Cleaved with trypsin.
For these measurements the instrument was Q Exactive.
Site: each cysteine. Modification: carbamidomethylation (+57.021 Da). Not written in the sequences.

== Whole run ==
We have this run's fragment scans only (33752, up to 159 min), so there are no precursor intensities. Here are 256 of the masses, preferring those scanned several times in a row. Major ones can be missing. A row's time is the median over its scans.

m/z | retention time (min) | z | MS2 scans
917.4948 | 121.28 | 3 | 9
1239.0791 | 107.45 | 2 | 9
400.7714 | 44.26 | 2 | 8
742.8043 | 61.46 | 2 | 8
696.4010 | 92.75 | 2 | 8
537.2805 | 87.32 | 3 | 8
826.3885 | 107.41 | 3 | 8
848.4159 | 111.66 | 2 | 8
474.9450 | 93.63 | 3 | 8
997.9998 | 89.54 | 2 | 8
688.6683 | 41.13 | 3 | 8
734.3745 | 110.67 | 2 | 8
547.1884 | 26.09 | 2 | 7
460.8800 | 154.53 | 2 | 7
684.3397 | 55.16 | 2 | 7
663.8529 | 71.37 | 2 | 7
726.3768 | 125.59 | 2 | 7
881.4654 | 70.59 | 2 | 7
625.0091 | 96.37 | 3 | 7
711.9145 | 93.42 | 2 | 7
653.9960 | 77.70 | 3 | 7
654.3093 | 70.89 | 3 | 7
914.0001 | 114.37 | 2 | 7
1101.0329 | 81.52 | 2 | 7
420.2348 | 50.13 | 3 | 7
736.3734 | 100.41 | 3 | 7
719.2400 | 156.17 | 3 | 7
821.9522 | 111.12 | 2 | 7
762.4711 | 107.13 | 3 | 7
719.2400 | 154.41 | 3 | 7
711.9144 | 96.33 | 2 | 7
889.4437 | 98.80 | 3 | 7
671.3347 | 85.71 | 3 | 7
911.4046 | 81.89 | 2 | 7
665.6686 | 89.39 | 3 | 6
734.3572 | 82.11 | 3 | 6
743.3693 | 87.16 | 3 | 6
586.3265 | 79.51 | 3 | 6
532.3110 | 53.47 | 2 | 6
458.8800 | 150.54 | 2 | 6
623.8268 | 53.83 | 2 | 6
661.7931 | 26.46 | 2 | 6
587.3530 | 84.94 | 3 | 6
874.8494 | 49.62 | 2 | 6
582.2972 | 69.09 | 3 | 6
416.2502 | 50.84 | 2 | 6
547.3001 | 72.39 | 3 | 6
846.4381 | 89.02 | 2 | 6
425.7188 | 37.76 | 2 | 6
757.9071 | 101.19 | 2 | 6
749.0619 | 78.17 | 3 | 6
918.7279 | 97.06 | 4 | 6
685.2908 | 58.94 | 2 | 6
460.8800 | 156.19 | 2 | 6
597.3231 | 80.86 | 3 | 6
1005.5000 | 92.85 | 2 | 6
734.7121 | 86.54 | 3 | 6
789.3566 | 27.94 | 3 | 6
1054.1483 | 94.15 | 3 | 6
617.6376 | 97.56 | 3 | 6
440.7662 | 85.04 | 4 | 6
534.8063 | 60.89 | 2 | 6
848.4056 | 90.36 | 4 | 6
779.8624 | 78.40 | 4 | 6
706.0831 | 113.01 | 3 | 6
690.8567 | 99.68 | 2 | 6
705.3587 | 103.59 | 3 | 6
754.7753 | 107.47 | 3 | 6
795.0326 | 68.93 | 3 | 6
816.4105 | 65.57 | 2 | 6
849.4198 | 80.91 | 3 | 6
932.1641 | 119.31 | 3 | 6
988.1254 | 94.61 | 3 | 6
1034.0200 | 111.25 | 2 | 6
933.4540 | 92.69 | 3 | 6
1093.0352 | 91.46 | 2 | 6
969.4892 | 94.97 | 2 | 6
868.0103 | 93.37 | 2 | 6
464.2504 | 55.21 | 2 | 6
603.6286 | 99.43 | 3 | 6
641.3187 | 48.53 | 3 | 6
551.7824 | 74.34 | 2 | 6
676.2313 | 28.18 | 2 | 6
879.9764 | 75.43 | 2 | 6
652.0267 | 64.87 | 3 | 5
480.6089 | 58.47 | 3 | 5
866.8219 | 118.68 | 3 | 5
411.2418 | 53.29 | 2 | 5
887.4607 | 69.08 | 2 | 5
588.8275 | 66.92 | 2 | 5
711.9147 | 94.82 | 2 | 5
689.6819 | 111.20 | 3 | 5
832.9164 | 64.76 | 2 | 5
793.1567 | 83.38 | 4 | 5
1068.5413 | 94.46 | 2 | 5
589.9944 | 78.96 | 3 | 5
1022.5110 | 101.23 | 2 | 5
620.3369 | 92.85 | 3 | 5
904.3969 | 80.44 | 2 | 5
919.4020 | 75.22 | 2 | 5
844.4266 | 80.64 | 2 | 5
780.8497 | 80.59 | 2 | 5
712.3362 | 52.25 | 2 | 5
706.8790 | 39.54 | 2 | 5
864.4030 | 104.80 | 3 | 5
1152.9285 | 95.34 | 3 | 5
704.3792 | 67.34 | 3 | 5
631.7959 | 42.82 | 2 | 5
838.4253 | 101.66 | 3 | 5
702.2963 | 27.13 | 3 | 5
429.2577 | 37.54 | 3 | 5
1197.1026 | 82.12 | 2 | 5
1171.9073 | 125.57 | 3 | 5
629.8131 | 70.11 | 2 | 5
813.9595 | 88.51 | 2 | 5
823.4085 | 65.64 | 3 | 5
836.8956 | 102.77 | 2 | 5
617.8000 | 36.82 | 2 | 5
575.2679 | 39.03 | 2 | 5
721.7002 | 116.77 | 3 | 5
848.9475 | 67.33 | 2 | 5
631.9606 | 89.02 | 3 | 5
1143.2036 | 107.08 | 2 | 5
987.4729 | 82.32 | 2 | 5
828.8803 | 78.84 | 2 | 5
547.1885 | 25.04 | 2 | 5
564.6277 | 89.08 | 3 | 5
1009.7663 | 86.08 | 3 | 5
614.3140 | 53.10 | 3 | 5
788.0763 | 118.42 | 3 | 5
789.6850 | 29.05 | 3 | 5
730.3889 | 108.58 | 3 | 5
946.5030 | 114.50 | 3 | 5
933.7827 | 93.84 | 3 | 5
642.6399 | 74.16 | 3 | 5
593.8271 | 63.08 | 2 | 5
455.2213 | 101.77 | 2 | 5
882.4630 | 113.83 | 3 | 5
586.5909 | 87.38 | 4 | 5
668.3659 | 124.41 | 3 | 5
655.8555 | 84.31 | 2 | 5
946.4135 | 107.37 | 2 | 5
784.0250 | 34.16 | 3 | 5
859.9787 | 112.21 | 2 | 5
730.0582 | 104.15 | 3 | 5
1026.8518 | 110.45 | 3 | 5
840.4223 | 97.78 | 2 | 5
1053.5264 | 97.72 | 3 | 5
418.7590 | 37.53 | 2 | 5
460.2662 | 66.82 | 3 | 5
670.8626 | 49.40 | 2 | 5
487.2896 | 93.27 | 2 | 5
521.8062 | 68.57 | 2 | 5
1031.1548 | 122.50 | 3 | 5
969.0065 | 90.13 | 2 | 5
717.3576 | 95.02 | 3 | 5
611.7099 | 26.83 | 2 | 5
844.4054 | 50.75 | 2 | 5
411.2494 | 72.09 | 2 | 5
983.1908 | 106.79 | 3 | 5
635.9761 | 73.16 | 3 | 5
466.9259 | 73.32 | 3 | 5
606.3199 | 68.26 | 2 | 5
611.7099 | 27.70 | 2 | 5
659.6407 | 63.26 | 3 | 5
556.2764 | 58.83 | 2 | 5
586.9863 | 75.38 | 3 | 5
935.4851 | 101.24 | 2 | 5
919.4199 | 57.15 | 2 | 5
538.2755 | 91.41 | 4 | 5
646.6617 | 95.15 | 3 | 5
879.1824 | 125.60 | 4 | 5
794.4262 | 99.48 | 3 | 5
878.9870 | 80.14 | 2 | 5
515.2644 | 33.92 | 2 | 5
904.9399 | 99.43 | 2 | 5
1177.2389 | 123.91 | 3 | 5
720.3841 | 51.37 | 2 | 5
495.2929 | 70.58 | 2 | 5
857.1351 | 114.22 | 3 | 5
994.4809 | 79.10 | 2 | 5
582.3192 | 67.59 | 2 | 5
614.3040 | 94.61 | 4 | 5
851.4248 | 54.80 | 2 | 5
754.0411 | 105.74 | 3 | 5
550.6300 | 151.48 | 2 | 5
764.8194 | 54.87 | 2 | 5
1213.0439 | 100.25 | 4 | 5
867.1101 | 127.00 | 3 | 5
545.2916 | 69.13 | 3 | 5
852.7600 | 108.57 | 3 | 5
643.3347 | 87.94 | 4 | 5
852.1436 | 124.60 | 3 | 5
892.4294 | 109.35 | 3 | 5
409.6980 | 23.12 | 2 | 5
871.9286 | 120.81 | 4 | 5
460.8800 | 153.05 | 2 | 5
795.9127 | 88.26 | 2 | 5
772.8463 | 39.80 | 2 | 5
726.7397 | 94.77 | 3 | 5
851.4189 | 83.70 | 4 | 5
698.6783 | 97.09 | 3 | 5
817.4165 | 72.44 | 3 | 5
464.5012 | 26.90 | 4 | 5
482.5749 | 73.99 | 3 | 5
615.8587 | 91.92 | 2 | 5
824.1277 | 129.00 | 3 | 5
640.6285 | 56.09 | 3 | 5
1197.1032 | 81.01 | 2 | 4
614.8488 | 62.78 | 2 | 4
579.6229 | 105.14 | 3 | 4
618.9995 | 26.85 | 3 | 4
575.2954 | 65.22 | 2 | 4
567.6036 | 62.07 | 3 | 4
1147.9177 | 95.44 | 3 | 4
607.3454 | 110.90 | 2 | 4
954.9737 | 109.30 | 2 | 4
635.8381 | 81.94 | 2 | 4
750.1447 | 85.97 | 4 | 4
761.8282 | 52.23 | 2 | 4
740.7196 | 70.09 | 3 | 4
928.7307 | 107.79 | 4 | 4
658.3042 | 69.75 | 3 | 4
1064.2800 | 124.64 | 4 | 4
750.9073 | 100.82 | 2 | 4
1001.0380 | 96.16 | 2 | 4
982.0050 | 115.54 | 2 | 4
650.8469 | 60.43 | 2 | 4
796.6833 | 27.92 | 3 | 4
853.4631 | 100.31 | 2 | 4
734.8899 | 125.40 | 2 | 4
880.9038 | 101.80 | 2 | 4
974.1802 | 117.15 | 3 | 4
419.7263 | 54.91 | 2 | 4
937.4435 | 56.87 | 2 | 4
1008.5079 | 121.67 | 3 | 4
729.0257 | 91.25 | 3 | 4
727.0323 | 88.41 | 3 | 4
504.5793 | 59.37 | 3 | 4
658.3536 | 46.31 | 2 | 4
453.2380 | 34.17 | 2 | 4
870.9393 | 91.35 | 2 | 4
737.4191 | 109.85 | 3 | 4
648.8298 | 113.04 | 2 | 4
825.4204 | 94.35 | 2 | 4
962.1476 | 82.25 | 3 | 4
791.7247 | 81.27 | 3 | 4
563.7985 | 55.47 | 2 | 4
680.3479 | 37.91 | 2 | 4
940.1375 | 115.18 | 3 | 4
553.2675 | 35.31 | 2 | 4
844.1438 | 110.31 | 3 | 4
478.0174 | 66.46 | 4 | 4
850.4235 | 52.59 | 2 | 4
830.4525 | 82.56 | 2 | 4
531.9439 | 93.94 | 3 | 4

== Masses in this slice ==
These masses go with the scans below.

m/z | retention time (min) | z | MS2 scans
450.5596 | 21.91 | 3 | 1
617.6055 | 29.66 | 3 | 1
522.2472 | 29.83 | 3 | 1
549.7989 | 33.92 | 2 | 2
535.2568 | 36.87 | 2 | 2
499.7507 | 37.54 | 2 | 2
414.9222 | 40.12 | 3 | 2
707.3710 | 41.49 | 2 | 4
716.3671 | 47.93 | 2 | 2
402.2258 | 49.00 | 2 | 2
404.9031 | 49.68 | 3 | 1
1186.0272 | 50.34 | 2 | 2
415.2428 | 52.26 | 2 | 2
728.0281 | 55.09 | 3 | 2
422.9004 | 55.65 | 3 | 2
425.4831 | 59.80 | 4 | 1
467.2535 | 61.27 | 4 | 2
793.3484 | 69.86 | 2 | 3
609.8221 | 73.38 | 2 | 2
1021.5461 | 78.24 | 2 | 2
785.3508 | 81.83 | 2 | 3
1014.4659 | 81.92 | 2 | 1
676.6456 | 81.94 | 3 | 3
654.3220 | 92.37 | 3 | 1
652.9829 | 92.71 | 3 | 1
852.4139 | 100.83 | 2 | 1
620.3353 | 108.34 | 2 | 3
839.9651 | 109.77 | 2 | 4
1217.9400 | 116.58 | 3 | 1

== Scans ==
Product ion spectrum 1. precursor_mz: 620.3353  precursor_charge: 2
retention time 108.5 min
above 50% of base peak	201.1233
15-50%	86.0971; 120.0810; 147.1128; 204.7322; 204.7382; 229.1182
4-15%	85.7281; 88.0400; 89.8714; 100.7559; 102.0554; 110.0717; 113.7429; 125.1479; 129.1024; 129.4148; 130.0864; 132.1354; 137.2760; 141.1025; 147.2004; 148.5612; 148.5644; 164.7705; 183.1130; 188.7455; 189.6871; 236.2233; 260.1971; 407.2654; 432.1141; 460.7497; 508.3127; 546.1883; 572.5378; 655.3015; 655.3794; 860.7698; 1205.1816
Rank 1: DLENLFTFLK (very strong)
Ion assignments: imm L/I 86.10 | a1 88.04 | imm E 102.06 | imm F 120.08 | y1-H2O 129.10 | y1-NH3 130.09 | y1 147.11 | a2 201.12 | b2 229.12 | y2 260.20 | y3 407.27 | y4 508.31 | y5 655.38

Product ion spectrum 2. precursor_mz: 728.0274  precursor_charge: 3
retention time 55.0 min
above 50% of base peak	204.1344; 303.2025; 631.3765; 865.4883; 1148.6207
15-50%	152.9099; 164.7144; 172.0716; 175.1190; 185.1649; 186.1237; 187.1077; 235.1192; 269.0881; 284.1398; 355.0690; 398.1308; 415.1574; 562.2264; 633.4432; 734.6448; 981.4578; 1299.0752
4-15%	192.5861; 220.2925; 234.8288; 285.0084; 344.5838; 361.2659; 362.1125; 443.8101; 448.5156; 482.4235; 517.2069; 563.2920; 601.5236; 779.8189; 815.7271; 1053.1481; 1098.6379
Rank 1: [Acetyl]-SGNNFEQSKPWPHGTAVVGK (strong)
Ion assignments: int(GN) 172.07 | y2-H2O 186.12 | y2-NH3 187.11 | y2 204.13 | int(PH) 235.12 | int(PW) 284.14 | y3 303.20 | b4-NH3 398.13 | b4 415.16 | b5 562.23 | int(PHGTAV) 563.29 | y7 631.38 | y9 865.49 | b18-NH3++ 981.46 | y11 1148.62

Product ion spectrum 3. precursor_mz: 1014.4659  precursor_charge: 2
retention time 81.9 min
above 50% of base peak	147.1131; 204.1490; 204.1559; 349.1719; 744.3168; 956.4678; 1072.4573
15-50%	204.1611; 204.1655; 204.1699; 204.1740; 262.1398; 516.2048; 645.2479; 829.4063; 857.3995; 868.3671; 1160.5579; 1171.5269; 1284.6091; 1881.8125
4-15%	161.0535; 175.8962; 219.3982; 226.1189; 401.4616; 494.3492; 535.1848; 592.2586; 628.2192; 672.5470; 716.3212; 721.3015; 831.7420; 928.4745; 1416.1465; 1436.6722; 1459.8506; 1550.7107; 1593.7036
Rank 1: ERDDEVIVGFFENESDK (very strong)
Ion assignments: y1 147.11 | y2 262.14 | y3 349.17 | b4 516.20 | y5 592.26 | b5-NH3 628.22 | b5 645.25 | a6 716.32 | y6 721.30 | b6 744.32 | a7 829.41 | b7 857.40 | y7 868.37 | a8 928.47 | b8 956.47 | y9 1072.46 | b10 1160.56 | y10 1171.53 | y11 1284.61 | b12 1436.67 | b13 1550.71 | b16 1881.81

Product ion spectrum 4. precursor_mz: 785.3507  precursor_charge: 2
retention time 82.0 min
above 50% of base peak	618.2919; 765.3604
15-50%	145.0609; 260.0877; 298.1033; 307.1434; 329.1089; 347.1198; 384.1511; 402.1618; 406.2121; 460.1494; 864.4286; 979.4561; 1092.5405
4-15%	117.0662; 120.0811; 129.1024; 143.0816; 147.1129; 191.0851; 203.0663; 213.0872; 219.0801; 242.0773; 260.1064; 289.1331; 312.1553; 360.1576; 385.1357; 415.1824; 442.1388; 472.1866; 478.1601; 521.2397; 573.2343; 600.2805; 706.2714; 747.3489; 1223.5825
Rank 1: SGDSMLDVFPDVCK (very strong)
Ion assignments: a2 117.07 | imm F 120.08 | y1-H2O 129.10 | b2 145.06 | y1 147.11 | int(SM-CO) 191.09 | int(DS) 203.07 | int(PD) 213.09 | int(SM) 219.08 | b3-H2O 242.08 | b3 260.09 | int(VC) 260.11 | y2-H2O 289.13 | y2 307.14 | int(PDV) 312.16 | b4-H2O 329.11 | b4 347.12 | int(MLD) 360.16 | y3 406.21 | b5-H2O 460.15 | int(PDVC) 472.19 | b5 478.16 | y4 521.24 | b6-H2O 573.23 | y5-H2O 600.28 | y5 618.29 | b7 706.27 | y6-H2O 747.35 | y6 765.36 | y7 864.43 | y8 979.46 | y9 1092.54 | y10 1223.58

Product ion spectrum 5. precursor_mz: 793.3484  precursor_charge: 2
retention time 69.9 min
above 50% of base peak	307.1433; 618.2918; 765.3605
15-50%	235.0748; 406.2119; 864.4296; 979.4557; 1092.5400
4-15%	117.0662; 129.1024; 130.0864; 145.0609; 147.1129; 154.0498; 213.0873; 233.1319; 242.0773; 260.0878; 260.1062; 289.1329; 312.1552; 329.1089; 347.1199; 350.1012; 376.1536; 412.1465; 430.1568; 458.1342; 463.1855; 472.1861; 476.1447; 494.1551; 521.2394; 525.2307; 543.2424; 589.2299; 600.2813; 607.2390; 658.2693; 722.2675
Compared with scan 4, the neutral mass is about 16.00 Da heavier. Shared peaks include scan 4's y2, y3, y4, y5, y6, y7, y8 and y9. Moved by the same mass: scan 4's b5 to 494.16, b7 to 722.27.
Rank 1: SGDSM[Oxidation]LDVFPDVCK (very strong)
Ion assignments: a2 117.07 | y1-H2O 129.10 | y1-NH3 130.09 | b2 145.06 | y1 147.11 | int(PD) 213.09 | int(SM[Oxidation]) 235.07 | b3-H2O 242.08 | b3 260.09 | int(VC) 260.11 | y2-H2O 289.13 | y2 307.14 | int(PDV) 312.16 | b4-H2O 329.11 | b4 347.12 | int(DSM[Oxidation]) 350.10 | int(M[Oxidation]LD) 376.15 | y3 406.21 | b5-CH4SO 430.16 | int(DSM[Oxidation]L) 463.19 | int(PDVC) 472.19 | b5-H2O 476.14 | b5 494.16 | y4 521.24 | b6-CH4SO 543.24 | b6-H2O 589.23 | y5-H2O 600.28 | b6 607.24 | y5 618.29 | b7-CH4SO 658.27 | b7 722.27 | y6 765.36 | y7 864.43 | y8 979.46 | y9 1092.54

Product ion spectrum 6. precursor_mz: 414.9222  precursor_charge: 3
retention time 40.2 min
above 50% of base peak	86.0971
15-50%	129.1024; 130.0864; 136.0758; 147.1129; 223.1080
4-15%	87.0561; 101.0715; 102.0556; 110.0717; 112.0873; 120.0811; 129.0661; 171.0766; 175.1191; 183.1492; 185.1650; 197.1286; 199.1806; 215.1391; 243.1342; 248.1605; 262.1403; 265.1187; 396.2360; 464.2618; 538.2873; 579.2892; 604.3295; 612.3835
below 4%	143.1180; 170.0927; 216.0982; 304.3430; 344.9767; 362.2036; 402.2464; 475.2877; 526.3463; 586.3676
Rank 1: RKLQLELNTK (very strong)
Ion assignments: imm L/I 86.10 | imm N 87.06 | imm Q 101.07 | imm E 102.06 | imm R-NH3 112.09 | y1-H2O 129.10 | y1-NH3 130.09 | y1 147.11 | y2 248.16 | y3 362.20 | y4 475.29 | b4 526.35 | y5 604.33

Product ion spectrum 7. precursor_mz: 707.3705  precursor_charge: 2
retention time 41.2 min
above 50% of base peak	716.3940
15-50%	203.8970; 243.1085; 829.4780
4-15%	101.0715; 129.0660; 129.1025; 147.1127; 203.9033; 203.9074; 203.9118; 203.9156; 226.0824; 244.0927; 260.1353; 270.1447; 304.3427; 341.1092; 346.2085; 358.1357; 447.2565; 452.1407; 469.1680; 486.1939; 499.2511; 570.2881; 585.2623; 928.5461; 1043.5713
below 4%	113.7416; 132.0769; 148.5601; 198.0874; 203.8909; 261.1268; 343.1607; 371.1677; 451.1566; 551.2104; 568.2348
Rank 1: GANQN[Deamidated]VIPATTGAAK (very strong)
Ion assignments: a2 101.07 | b2 129.07 | y1-H2O 129.10 | y1 147.11 | b3-NH3 226.08 | b3 243.11 | int(QN[Deamidated]) 244.09 | int(PAT) 270.14 | int(QN[Deamidated]V) 343.16 | y4 346.21 | int(NQN[Deamidated]) 358.14 | b4 371.17 | y5 447.26 | b5-NH3 469.17 | b5 486.19 | int(PATTGA) 499.25 | b6-NH3 568.23 | b6 585.26 | y8 716.39 | y9 829.48 | y10 928.55 | y11 1043.57

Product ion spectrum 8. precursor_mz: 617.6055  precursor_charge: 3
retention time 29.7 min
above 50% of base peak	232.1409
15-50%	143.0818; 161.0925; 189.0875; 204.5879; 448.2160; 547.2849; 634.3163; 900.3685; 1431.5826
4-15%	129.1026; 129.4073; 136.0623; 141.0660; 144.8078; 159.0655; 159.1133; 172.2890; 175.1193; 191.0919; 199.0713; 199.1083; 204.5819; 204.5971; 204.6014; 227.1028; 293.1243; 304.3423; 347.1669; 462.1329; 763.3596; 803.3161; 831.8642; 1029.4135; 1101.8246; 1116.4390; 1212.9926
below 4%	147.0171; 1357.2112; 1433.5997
Rank 1: STPEDRGETDESVTDGR (very strong)
Ion assignments: a2 161.09 | y1 175.12 | b2 189.09 | int(TP) 199.11 | int(PE) 227.10 | y2 232.14 | y3 347.17 | y4 448.22 | y5 547.28 | y6 634.32 | y7 763.36 | y15++ 831.86

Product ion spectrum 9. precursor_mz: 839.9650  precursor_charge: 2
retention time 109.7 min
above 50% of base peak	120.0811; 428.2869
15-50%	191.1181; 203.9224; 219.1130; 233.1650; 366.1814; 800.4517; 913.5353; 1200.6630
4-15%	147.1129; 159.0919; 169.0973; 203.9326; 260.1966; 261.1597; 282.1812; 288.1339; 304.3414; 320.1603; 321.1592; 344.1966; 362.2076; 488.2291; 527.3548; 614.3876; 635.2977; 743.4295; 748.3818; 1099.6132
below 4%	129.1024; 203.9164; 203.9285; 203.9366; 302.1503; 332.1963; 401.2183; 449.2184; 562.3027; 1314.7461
Rank 1: FAFITWIGESVPALK (very strong)
Ion assignments: imm F 120.08 | y1-H2O 129.10 | y1 147.11 | imm W 159.09 | int(PA) 169.10 | a2 191.12 | b2 219.11 | int(FI-CO) 233.17 | y2 260.20 | int(FI) 261.16 | int(PAL) 282.18 | int(TW) 288.13 | int(AFI) 332.20 | int(FIT-H2O) 344.20 | int(FIT) 362.21 | b3 366.18 | int(ITW) 401.22 | y4 428.29 | y5 527.35 | b5-H2O 562.30 | y6 614.39 | y7 743.43 | b6-H2O 748.38 | y8 800.45 | y9 913.54 | y10 1099.61 | y11 1200.66

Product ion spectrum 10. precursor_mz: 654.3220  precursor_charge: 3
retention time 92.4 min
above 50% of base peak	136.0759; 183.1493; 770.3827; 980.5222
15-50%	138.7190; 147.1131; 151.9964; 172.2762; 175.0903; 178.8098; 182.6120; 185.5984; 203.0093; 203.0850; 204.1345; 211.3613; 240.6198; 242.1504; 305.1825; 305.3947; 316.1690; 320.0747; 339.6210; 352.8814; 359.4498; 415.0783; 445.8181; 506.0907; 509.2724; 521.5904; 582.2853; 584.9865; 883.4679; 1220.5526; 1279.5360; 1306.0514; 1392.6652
Rank 1: AMIQSTDSFPLNFGFTGK (very strong)
Ion assignments: y1 147.11 | a2 175.09 | b2 203.09 | y2 204.13 | y3 305.18 | b3 316.17 | y5 509.27 | y7 770.38 | y8 883.47 | y9 980.52

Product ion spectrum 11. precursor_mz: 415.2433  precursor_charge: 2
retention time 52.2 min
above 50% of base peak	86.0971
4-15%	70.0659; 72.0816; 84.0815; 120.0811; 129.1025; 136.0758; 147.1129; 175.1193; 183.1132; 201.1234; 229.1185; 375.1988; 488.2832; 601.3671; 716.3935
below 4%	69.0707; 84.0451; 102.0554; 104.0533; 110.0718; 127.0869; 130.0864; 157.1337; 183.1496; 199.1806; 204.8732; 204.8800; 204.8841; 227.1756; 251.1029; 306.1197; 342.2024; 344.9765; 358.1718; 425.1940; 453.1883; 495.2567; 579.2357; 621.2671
Rank 1: IDLIAER (moderate)
Ion assignments: imm E-H2O 84.05 | imm L/I 86.10 | imm E 102.06 | y1 175.12 | int(LI-CO) 199.18 | a2 201.12 | int(LI) 227.18 | b2 229.12 | b3 342.20 | y3-NH3 358.17 | y3 375.20 | y4 488.28 | y5 601.37 | y6 716.39

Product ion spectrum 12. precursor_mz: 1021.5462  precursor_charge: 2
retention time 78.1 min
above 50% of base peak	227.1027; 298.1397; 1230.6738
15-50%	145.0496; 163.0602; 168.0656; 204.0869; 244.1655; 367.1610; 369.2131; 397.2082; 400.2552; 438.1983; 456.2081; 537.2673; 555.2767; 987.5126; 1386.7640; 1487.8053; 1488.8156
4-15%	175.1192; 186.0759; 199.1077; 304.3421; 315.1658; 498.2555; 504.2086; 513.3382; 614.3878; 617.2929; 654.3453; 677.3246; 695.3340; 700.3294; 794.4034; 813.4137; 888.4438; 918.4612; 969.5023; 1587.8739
Rank 1: SAPEAVTGVPYDQLTIGVPK (strong)
Ion assignments: int(PE-CO) 199.11 | int(PE) 227.10 | y2 244.17 | int(APE) 298.14 | b4-H2O 367.16 | int(PEAV) 397.21 | y4 400.26 | b5-H2O 438.20 | b5 456.21 | int(PEAVT) 498.26 | int(PYDQ) 504.21 | y5 513.34 | b6-H2O 537.27 | b6 555.28 | y6 614.39 | int(PYDQL) 617.29 | b8-H2O 695.33 | b9-H2O 794.40 | y11 1230.67 | y13 1386.76 | y14 1487.81 | y14 isotope 1488.82

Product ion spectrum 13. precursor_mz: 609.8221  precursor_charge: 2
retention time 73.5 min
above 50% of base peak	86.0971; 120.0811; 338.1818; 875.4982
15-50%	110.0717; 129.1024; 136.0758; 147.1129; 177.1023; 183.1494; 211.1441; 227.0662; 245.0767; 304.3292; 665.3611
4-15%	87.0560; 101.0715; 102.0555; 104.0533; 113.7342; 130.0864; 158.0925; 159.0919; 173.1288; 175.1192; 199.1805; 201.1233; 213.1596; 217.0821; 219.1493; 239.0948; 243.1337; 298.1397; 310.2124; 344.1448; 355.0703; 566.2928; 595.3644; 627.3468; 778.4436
Rank 1: EDVPLVLDYR (very strong)
Ion assignments: imm L/I 86.10 | a1 102.06 | imm Y 136.08 | y1-NH3 158.09 | y1 175.12 | int(PL-CO) 183.15 | int(PL) 211.14 | int(LV) 213.16 | a2 217.08 | b2-H2O 227.07 | b2 245.08 | int(VPL) 310.21 | y2 338.18 | b3 344.14 | y4 566.29 | y5 665.36 | y6 778.44 | y7 875.50

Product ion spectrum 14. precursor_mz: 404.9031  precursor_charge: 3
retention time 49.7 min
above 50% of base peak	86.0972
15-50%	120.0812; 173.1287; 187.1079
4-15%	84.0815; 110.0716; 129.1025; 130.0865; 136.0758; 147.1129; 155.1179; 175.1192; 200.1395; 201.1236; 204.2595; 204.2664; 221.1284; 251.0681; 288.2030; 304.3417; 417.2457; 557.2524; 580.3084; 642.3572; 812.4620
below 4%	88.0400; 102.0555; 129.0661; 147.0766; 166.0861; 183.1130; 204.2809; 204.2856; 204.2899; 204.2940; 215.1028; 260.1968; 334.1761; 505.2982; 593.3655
Rank 1: LSSLGLHTSGLK (very strong)
Ion assignments: imm K-NH3 84.08 | imm L/I 86.10 | imm H 110.07 | y1-H2O 129.10 | y1-NH3 130.09 | y1 147.11 | a2 173.13 | b2-H2O 183.11 | b2 201.12 | y2 260.20 | y5 505.30 | y6 642.36 | y8 812.46

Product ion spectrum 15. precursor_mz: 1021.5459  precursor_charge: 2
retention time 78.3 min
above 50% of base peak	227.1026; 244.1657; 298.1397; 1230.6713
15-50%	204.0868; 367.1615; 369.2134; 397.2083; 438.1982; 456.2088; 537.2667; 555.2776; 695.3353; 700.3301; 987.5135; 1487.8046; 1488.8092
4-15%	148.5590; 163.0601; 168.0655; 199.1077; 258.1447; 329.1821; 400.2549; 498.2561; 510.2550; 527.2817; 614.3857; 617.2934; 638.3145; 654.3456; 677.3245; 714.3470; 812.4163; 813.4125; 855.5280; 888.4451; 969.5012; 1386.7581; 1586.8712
Same precursor as scan 12 and at about the same time. The peaks in common include scan 12's b5, b6, y2, y4, y6, y11, y13 and y14.
Rank 1: SAPEAVTGVPYDQLTIGVPK (strong)
Ion assignments: int(PE-CO) 199.11 | int(PE) 227.10 | y2 244.17 | int(VTG) 258.14 | int(APE) 298.14 | int(AVTG) 329.18 | b4-H2O 367.16 | int(PEAV) 397.21 | y4 400.25 | b5-H2O 438.20 | b5 456.21 | int(PEAVT) 498.26 | a6 527.28 | b6-H2O 537.27 | b6 555.28 | y6 614.39 | int(PYDQL) 617.29 | b7-H2O 638.31 | b8-H2O 695.34 | b9 812.42 | y8 855.53 | y19-NH3++ 969.50 | y11 1230.67 | y13 1386.76 | y14 1487.80 | y14 isotope 1488.81 | y15 1586.87

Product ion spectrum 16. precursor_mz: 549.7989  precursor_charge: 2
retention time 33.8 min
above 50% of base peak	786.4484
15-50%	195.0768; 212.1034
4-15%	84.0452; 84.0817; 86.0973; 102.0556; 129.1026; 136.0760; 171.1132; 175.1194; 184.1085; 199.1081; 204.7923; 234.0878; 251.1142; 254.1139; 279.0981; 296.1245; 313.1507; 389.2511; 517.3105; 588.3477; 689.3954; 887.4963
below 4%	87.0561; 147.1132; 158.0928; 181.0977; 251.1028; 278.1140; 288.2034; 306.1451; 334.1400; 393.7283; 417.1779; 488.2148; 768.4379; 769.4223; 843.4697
Rank 1: NPTPTAQTLR (very strong)
Ion assignments: imm Q-NH3 84.05 | imm L/I 86.10 | a1 87.06 | y1-NH3 158.09 | int(PT-CO) 171.11 | y1 175.12 | int(PT-H2O) 181.10 | a2 184.11 | b2-NH3 195.08 | int(PT) 199.11 | b2 212.10 | y2 288.20 | b3-NH3 296.12 | b3 313.15 | y3 389.25 | y7++ 393.73 | y4 517.31 | y5 588.35 | y6 689.40 | y7-H2O 768.44 | y7-NH3 769.42 | y7 786.45 | y8 887.50

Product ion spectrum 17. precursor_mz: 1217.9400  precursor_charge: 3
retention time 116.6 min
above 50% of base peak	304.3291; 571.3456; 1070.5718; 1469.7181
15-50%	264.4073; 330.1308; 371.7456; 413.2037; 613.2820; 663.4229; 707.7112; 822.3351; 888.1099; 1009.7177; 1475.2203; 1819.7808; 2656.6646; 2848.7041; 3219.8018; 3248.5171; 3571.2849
Rank 1: FQDALHSLEEWLPSVEEAVAAQEPISSDPEVVK at M+2 (weak)
Ion assignments: int(EEA) 330.13 | int(PSVE) 413.20 | y5 571.35 | int(PSVEEA) 613.28 | y10 1070.57 | b12 1469.72

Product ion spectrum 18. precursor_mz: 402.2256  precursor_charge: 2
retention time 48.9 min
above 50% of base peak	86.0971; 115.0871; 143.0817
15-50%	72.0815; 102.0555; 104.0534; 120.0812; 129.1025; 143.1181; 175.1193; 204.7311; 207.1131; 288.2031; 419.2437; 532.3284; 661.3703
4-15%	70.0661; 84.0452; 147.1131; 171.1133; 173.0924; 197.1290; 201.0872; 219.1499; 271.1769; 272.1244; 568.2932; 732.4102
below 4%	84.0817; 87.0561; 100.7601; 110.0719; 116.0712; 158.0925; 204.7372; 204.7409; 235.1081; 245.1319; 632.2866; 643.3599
Rank 1: AAELMLR (very strong)
Ion assignments: imm E-H2O 84.05 | imm L/I 86.10 | imm E 102.06 | imm M 104.05 | a2 115.09 | b2 143.08 | y1-NH3 158.09 | int(AE-CO) 173.09 | y1 175.12 | int(AE) 201.09 | int(LM) 245.13 | y2-NH3 271.18 | b3 272.12 | y2 288.20 | y3 419.24 | y4 532.33 | y5-H2O 643.36 | y5 661.37 | y6 732.41

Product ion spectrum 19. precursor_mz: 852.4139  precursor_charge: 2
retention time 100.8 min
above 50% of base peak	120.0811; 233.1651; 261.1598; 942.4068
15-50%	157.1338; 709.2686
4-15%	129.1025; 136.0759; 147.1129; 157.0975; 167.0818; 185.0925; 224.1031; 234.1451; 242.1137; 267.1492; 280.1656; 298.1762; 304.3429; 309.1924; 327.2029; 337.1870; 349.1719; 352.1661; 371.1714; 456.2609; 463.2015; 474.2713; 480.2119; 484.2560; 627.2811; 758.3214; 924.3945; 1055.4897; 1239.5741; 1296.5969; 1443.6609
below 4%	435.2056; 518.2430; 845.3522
Rank 1: IFFGPSIPSMFMDSK (very strong)
Ion assignments: imm F 120.08 | y1-H2O 129.10 | y1 147.11 | int(PS-CO) 157.10 | int(PS-H2O) 167.08 | int(PS) 185.09 | int(GPS-H2O) 224.10 | a2 233.17 | y2 234.15 | int(GPS) 242.11 | b2 261.16 | int(PSI-H2O) 280.17 | int(PSI) 298.18 | y3 349.17 | int(FFG) 352.17 | int(PSMF) 463.20 | y4 480.21 | y5 627.28 | int(PSMFMD) 709.27 | y6 758.32 | y7 845.35 | y8-H2O 924.39 | y8 942.41 | y9 1055.49 | y11 1239.57 | y12 1296.60 | y13 1443.66

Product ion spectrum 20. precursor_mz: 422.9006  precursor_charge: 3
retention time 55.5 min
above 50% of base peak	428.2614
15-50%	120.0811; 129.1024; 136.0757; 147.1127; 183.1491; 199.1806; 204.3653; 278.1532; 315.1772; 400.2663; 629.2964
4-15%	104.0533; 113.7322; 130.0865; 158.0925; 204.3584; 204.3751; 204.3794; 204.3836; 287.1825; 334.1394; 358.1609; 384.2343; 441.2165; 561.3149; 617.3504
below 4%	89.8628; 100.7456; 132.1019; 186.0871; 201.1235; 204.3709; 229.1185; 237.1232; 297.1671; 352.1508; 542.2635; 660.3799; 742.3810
Rank 1: RGTIPLSTYMK (very strong)
Ion assignments: imm M 104.05 | y1-H2O 129.10 | y1-NH3 130.09 | imm Y 136.08 | y1 147.11 | b3++ 158.09 | int(LS) 201.12 | y2 278.15 | a3 287.18 | b3-H2O 297.17 | b3 315.18 | int(STY-H2O) 334.14 | int(STY) 352.15 | a4 400.27 | b4 428.26 | y3 441.22 | y4 542.26 | y5 629.30 | y6 742.38

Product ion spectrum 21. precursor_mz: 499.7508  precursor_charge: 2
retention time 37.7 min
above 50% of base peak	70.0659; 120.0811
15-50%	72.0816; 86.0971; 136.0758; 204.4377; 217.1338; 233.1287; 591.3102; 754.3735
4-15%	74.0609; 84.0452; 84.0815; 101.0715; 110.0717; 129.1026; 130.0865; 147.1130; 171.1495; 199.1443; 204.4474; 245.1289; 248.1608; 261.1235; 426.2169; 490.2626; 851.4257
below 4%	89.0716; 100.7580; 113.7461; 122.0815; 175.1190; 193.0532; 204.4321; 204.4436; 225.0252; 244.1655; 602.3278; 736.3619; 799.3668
Rank 1: FPYTNQTK (very strong)
Ion assignments: imm P 70.07 | imm T 74.06 | imm Q-NH3 84.05 | imm K-NH3 84.08 | imm Q 101.07 | imm F 120.08 | y1-H2O 129.10 | y1-NH3 130.09 | imm Y 136.08 | y1 147.11 | a2 217.13 | int(PY-CO) 233.13 | b2 245.13 | y2 248.16 | int(PY) 261.12 | y7++ 426.22 | y4 490.26 | y5 591.31 | y6-H2O 736.36 | y6 754.37 | y7 851.43

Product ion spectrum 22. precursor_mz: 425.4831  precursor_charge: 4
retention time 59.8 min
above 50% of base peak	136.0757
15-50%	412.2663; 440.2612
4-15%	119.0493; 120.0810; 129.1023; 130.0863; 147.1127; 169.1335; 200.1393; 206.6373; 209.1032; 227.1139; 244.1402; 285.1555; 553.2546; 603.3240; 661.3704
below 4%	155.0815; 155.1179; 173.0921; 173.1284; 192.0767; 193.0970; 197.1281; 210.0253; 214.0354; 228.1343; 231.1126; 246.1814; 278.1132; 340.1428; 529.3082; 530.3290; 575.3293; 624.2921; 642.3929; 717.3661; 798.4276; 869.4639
Rank 1: SRPVYNIAHMVNAVK (very strong)
Ion assignments: y1-H2O 129.10 | y1-NH3 130.09 | imm Y 136.08 | y1 147.11 | int(PV-CO) 169.13 | int(PV) 197.13 | int(NI-CO) 200.14 | int(AH) 209.10 | b2-NH3 227.11 | int(NI) 228.13 | b2 244.14 | y2 246.18 | int(YN) 278.11 | int(VNA) 285.16 | int(AHM) 340.14 | a4 412.27 | b4 440.26 | y5 530.33 | a5 575.33 | b5 603.32 | y6 661.37 | b6 717.37 | y7 798.43 | y8 869.46

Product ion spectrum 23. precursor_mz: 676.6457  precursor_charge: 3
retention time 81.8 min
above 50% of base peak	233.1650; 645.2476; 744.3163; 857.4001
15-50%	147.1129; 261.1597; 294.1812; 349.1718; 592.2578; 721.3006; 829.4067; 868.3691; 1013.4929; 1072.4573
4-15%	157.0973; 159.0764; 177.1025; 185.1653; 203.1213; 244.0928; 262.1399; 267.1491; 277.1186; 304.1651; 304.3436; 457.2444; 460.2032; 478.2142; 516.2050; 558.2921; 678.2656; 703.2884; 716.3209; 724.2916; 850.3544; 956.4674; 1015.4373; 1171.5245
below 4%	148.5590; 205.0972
Same neutral mass as scan 3, at another charge and at about the same time. The peaks in common include that scan's y1, y2, y3, y5, y6, y7, y9 and y10.
Rank 1: ERDDEVIVGFFENESDK (very strong)
Ion assignments: y1 147.11 | int(VG) 157.10 | int(GF-CO) 177.10 | int(GF) 205.10 | int(EN) 244.09 | y2 262.14 | int(FE) 277.12 | int(VGF) 304.17 | y3 349.17 | y4-H2O 460.20 | y4 478.21 | b4 516.21 | y5 592.26 | b5 645.25 | y6-H2O 703.29 | a6 716.32 | y6 721.30 | b6 744.32 | a7 829.41 | y7-H2O 850.35 | b7 857.40 | y7 868.37 | b8 956.47 | b9 1013.49 | y8 1015.44 | y9 1072.46 | y10 1171.52

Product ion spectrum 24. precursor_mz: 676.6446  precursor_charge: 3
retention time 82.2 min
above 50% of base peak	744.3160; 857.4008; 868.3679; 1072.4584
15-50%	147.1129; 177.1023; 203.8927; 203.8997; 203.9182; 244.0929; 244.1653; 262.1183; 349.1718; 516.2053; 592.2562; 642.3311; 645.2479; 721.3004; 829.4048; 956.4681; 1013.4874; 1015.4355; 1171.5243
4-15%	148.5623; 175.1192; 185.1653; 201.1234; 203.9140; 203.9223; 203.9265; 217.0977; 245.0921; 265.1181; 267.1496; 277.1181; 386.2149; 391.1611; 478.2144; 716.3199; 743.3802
Same precursor as scan 23 and at about the same time. The peaks in common include that scan's y3, y4, y5, y6, y7, y8, y9 and y10.
Rank 1: ERDDEVIVGFFENESDK (very strong)
Ion assignments: y1 147.11 | int(EN) 244.09 | int(FE) 277.12 | y3 349.17 | int(FEN) 391.16 | y4 478.21 | b4 516.21 | y5 592.26 | b5 645.25 | a6 716.32 | y6 721.30 | b6 744.32 | a7 829.40 | b7 857.40 | y7 868.37 | b8 956.47 | b9 1013.49 | y8 1015.44 | y9 1072.46 | y10 1171.52

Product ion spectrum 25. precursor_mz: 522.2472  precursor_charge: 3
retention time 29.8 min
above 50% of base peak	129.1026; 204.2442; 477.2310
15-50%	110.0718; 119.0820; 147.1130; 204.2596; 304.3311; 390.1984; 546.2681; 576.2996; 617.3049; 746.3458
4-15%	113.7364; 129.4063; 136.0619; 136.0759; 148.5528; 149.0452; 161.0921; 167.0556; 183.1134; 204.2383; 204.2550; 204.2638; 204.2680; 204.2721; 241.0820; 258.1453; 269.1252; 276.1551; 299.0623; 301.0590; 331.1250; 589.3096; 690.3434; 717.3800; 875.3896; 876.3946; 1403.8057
Rank 1: ERPYAEENVSGGEK (very strong)
Ion assignments: y1-H2O 129.10 | imm Y 136.08 | y1 147.11 | y2-H2O 258.15 | b2-NH3 269.13 | y2 276.16 | int(SGGE) 331.13 | y4 390.20 | y5 477.23 | b4 546.27 | y6 576.30 | a5 589.31 | b5 617.30 | y7 690.34 | b6 746.35 | b7 875.39 | b7 isotope 876.39

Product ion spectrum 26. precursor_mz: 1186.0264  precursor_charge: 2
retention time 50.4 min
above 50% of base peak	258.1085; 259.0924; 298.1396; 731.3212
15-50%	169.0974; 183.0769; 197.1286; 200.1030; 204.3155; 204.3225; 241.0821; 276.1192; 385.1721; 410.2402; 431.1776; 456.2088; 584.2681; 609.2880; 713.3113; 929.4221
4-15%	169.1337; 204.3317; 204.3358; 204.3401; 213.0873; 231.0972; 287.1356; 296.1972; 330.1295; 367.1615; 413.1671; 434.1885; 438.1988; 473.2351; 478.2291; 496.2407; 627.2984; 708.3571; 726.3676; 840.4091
Rank 1: EAETPVVNGEASEEPTPAESAQE (weak)
Ion assignments: int(PA) 169.10 | int(PV-CO) 169.13 | b2-H2O 183.08 | int(PV) 197.13 | int(AQ) 200.10 | int(ET-H2O) 213.09 | int(ET) 231.10 | y2-H2O 258.11 | y2-NH3 259.09 | y2 276.12 | int(SAQ) 287.14 | int(PVV) 296.20 | int(PAE) 298.14 | b3 330.13 | int(PAES) 385.17 | int(PVVN) 410.24 | b4-H2O 413.17 | b4 431.18 | y4 434.19 | int(PAESA) 456.21 | int(PTPAE) 496.24 | int(PAESAQ) 584.27 | b6-H2O 609.29 | b6 627.30 | b7-H2O 708.36 | y7-H2O 713.31 | b7 726.37 | y7 731.32 | b8 840.41 | y9 929.42

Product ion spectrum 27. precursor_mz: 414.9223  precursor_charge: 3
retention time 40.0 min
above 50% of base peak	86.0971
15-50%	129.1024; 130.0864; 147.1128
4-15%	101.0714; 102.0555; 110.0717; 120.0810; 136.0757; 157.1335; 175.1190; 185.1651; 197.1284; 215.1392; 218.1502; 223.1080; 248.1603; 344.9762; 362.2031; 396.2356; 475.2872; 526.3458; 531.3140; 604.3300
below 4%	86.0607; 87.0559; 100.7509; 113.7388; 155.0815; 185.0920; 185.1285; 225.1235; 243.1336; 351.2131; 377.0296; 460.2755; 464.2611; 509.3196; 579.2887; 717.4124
Same precursor as scan 6 and at about the same time. The peaks in common include scan 6's b4, y1, y2, y3, y4 and y5.
Rank 1: RKLQLELNTK (very strong)
Ion assignments: imm L/I 86.10 | imm N 87.06 | imm Q 101.07 | imm E 102.06 | y1-H2O 129.10 | y1-NH3 130.09 | y1 147.11 | int(LE-CO) 215.14 | int(LE-H2O) 225.12 | int(LE) 243.13 | y2 248.16 | y3 362.20 | y4 475.29 | b4-NH3 509.32 | b4 526.35 | y5 604.33 | y6 717.41

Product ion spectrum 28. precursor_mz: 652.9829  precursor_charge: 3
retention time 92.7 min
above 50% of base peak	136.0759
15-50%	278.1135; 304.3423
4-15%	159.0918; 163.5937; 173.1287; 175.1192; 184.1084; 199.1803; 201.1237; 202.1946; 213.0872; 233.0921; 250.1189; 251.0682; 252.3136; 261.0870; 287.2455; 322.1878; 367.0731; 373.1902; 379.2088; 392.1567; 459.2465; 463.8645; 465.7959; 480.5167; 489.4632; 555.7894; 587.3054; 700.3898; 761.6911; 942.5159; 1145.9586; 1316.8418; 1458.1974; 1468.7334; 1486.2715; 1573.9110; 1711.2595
Rank 1: YNNPPDWQEILQHFR (very strong)
Ion assignments: imm Y 136.08 | imm W 159.09 | y1 175.12 | int(PD) 213.09 | a2 250.12 | b2-NH3 261.09 | b2 278.11 | y2 322.19 | int(LQH) 379.21 | b3 392.16 | y3 459.25 | y4 587.31 | y5 700.39 | y7 942.52 | y11 1468.73

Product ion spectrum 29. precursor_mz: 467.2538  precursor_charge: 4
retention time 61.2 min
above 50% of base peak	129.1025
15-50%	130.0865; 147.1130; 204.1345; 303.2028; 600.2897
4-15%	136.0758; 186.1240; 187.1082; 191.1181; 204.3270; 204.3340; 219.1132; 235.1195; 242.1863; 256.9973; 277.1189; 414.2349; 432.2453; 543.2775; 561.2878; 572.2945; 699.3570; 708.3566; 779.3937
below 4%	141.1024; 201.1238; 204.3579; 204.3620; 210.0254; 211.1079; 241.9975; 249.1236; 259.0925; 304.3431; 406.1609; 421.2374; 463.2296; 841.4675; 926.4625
Rank 1: IKPHIDHVFAFEEVGK (very strong)
Ion assignments: y1-H2O 129.10 | y1-NH3 130.09 | y1 147.11 | y2-H2O 186.12 | y2-NH3 187.11 | int(FA-CO) 191.12 | y2 204.13 | int(FA) 219.11 | int(PH) 235.12 | b2 242.19 | int(FE-CO) 249.12 | int(EE) 259.09 | int(FE) 277.12 | y3 303.20 | int(FEE) 406.16 | y4-H2O 414.23 | b7++ 421.24 | y4 432.25 | int(PHID) 463.23 | y5-H2O 543.28 | y5 561.29 | int(PHIDH) 600.29 | int(PHIDHV) 699.36 | y6 708.36 | y7 779.39 | b7 841.47 | y8 926.46

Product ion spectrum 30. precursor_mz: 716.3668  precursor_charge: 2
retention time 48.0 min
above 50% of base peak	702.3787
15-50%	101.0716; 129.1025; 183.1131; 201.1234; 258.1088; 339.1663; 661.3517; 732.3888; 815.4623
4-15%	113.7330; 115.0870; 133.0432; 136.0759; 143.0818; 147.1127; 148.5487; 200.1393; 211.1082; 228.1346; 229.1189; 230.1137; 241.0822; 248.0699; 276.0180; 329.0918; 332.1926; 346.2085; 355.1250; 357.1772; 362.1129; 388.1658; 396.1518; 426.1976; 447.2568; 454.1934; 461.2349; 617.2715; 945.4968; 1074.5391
Rank 1: EVQENVASLENAK at M+1 (strong)
Ion assignments: imm Q 101.07 | y1-H2O 129.10 | y1 147.11 | y2-H2O 200.14 | a2 201.12 | b2-H2O 211.11 | b2 229.12 | y3 332.19 | b3-H2O 339.17 | b3 357.18 | y4 461.23 | y6 661.35 | y7 732.39 | y9 945.50 | y10 1074.54

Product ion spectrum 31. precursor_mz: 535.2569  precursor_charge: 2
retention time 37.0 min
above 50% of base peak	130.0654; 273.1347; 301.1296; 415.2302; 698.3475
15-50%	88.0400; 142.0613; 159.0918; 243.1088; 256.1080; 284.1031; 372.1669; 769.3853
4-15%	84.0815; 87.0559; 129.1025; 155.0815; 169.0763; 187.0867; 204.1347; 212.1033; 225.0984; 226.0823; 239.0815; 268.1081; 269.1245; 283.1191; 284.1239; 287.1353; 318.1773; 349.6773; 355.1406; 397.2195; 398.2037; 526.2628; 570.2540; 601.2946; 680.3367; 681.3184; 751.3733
Rank 1: NWAPGEPNGK (very strong)
Ion assignments: imm K-NH3 84.08 | a1 87.06 | y1-H2O 129.10 | int(PG) 155.08 | imm W 159.09 | y2 204.13 | int(PN) 212.10 | int(PNG) 269.12 | a2 273.13 | b2-H2O 283.12 | b2-NH3 284.10 | int(PGE) 284.12 | b2 301.13 | y3 318.18 | y7++ 349.68 | b3-NH3 355.14 | b3 372.17 | y4-H2O 397.22 | y4-NH3 398.20 | y4 415.23 | y5-H2O 526.26 | y6 601.29 | y7-H2O 680.34 | y7-NH3 681.32 | y7 698.35 | y8-H2O 751.37 | y8 769.39

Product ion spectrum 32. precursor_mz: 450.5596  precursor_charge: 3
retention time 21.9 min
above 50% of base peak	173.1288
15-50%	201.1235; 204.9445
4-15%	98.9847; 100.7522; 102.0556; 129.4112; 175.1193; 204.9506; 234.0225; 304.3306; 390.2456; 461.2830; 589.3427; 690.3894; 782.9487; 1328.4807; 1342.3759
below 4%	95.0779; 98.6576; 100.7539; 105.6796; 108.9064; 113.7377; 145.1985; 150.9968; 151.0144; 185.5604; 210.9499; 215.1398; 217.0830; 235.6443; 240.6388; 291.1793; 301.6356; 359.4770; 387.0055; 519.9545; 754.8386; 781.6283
Rank 1: SLENSETQASKR (strong)
Ion assignments: imm E 102.06 | a2 173.13 | y1 175.12 | b2 201.12 | int(SE) 217.08 | y3 390.25 | y4 461.28 | y5 589.34 | y6 690.39

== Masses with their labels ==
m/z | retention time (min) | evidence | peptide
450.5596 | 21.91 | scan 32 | SLENSETQASKR
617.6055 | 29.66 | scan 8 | STPEDRGETDESVTDGR
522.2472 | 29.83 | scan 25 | ERPYAEENVSGGEK
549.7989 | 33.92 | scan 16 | NPTPTAQTLR
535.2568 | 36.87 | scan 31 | NWAPGEPNGK
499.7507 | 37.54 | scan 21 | FPYTNQTK
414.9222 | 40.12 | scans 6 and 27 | RKLQLELNTK
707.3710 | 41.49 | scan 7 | GANQN[Deamidated]VIPATTGAAK
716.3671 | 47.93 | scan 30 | EVQENVASLENAK at M+1
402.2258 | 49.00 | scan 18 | AAELMLR
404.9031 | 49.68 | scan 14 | LSSLGLHTSGLK
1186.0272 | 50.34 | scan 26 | EAETPVVNGEASEEPTPAESAQE (only a guess)
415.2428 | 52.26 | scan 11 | IDLIAER (uncertain)
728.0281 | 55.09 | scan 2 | [Acetyl]-SGNNFEQSKPWPHGTAVVGK
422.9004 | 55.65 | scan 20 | RGTIPLSTYMK
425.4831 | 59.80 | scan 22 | SRPVYNIAHMVNAVK
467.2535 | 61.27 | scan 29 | IKPHIDHVFAFEEVGK
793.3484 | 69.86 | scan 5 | SGDSM[Oxidation]LDVFPDVCK
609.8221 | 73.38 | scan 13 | EDVPLVLDYR
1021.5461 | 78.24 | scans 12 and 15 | SAPEAVTGVPYDQLTIGVPK
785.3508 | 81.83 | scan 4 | SGDSMLDVFPDVCK
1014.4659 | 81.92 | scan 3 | ERDDEVIVGFFENESDK
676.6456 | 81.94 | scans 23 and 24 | ERDDEVIVGFFENESDK
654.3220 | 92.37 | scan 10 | AMIQSTDSFPLNFGFTGK
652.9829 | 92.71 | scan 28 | YNNPPDWQEILQHFR
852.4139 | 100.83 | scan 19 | IFFGPSIPSMFMDSK
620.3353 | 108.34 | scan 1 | DLENLFTFLK
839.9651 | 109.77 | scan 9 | FAFITWIGESVPALK
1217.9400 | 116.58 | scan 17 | FQDALHSLEEWLPSVEEAVAAQEPISSDPEVVK at M+2 (uncertain)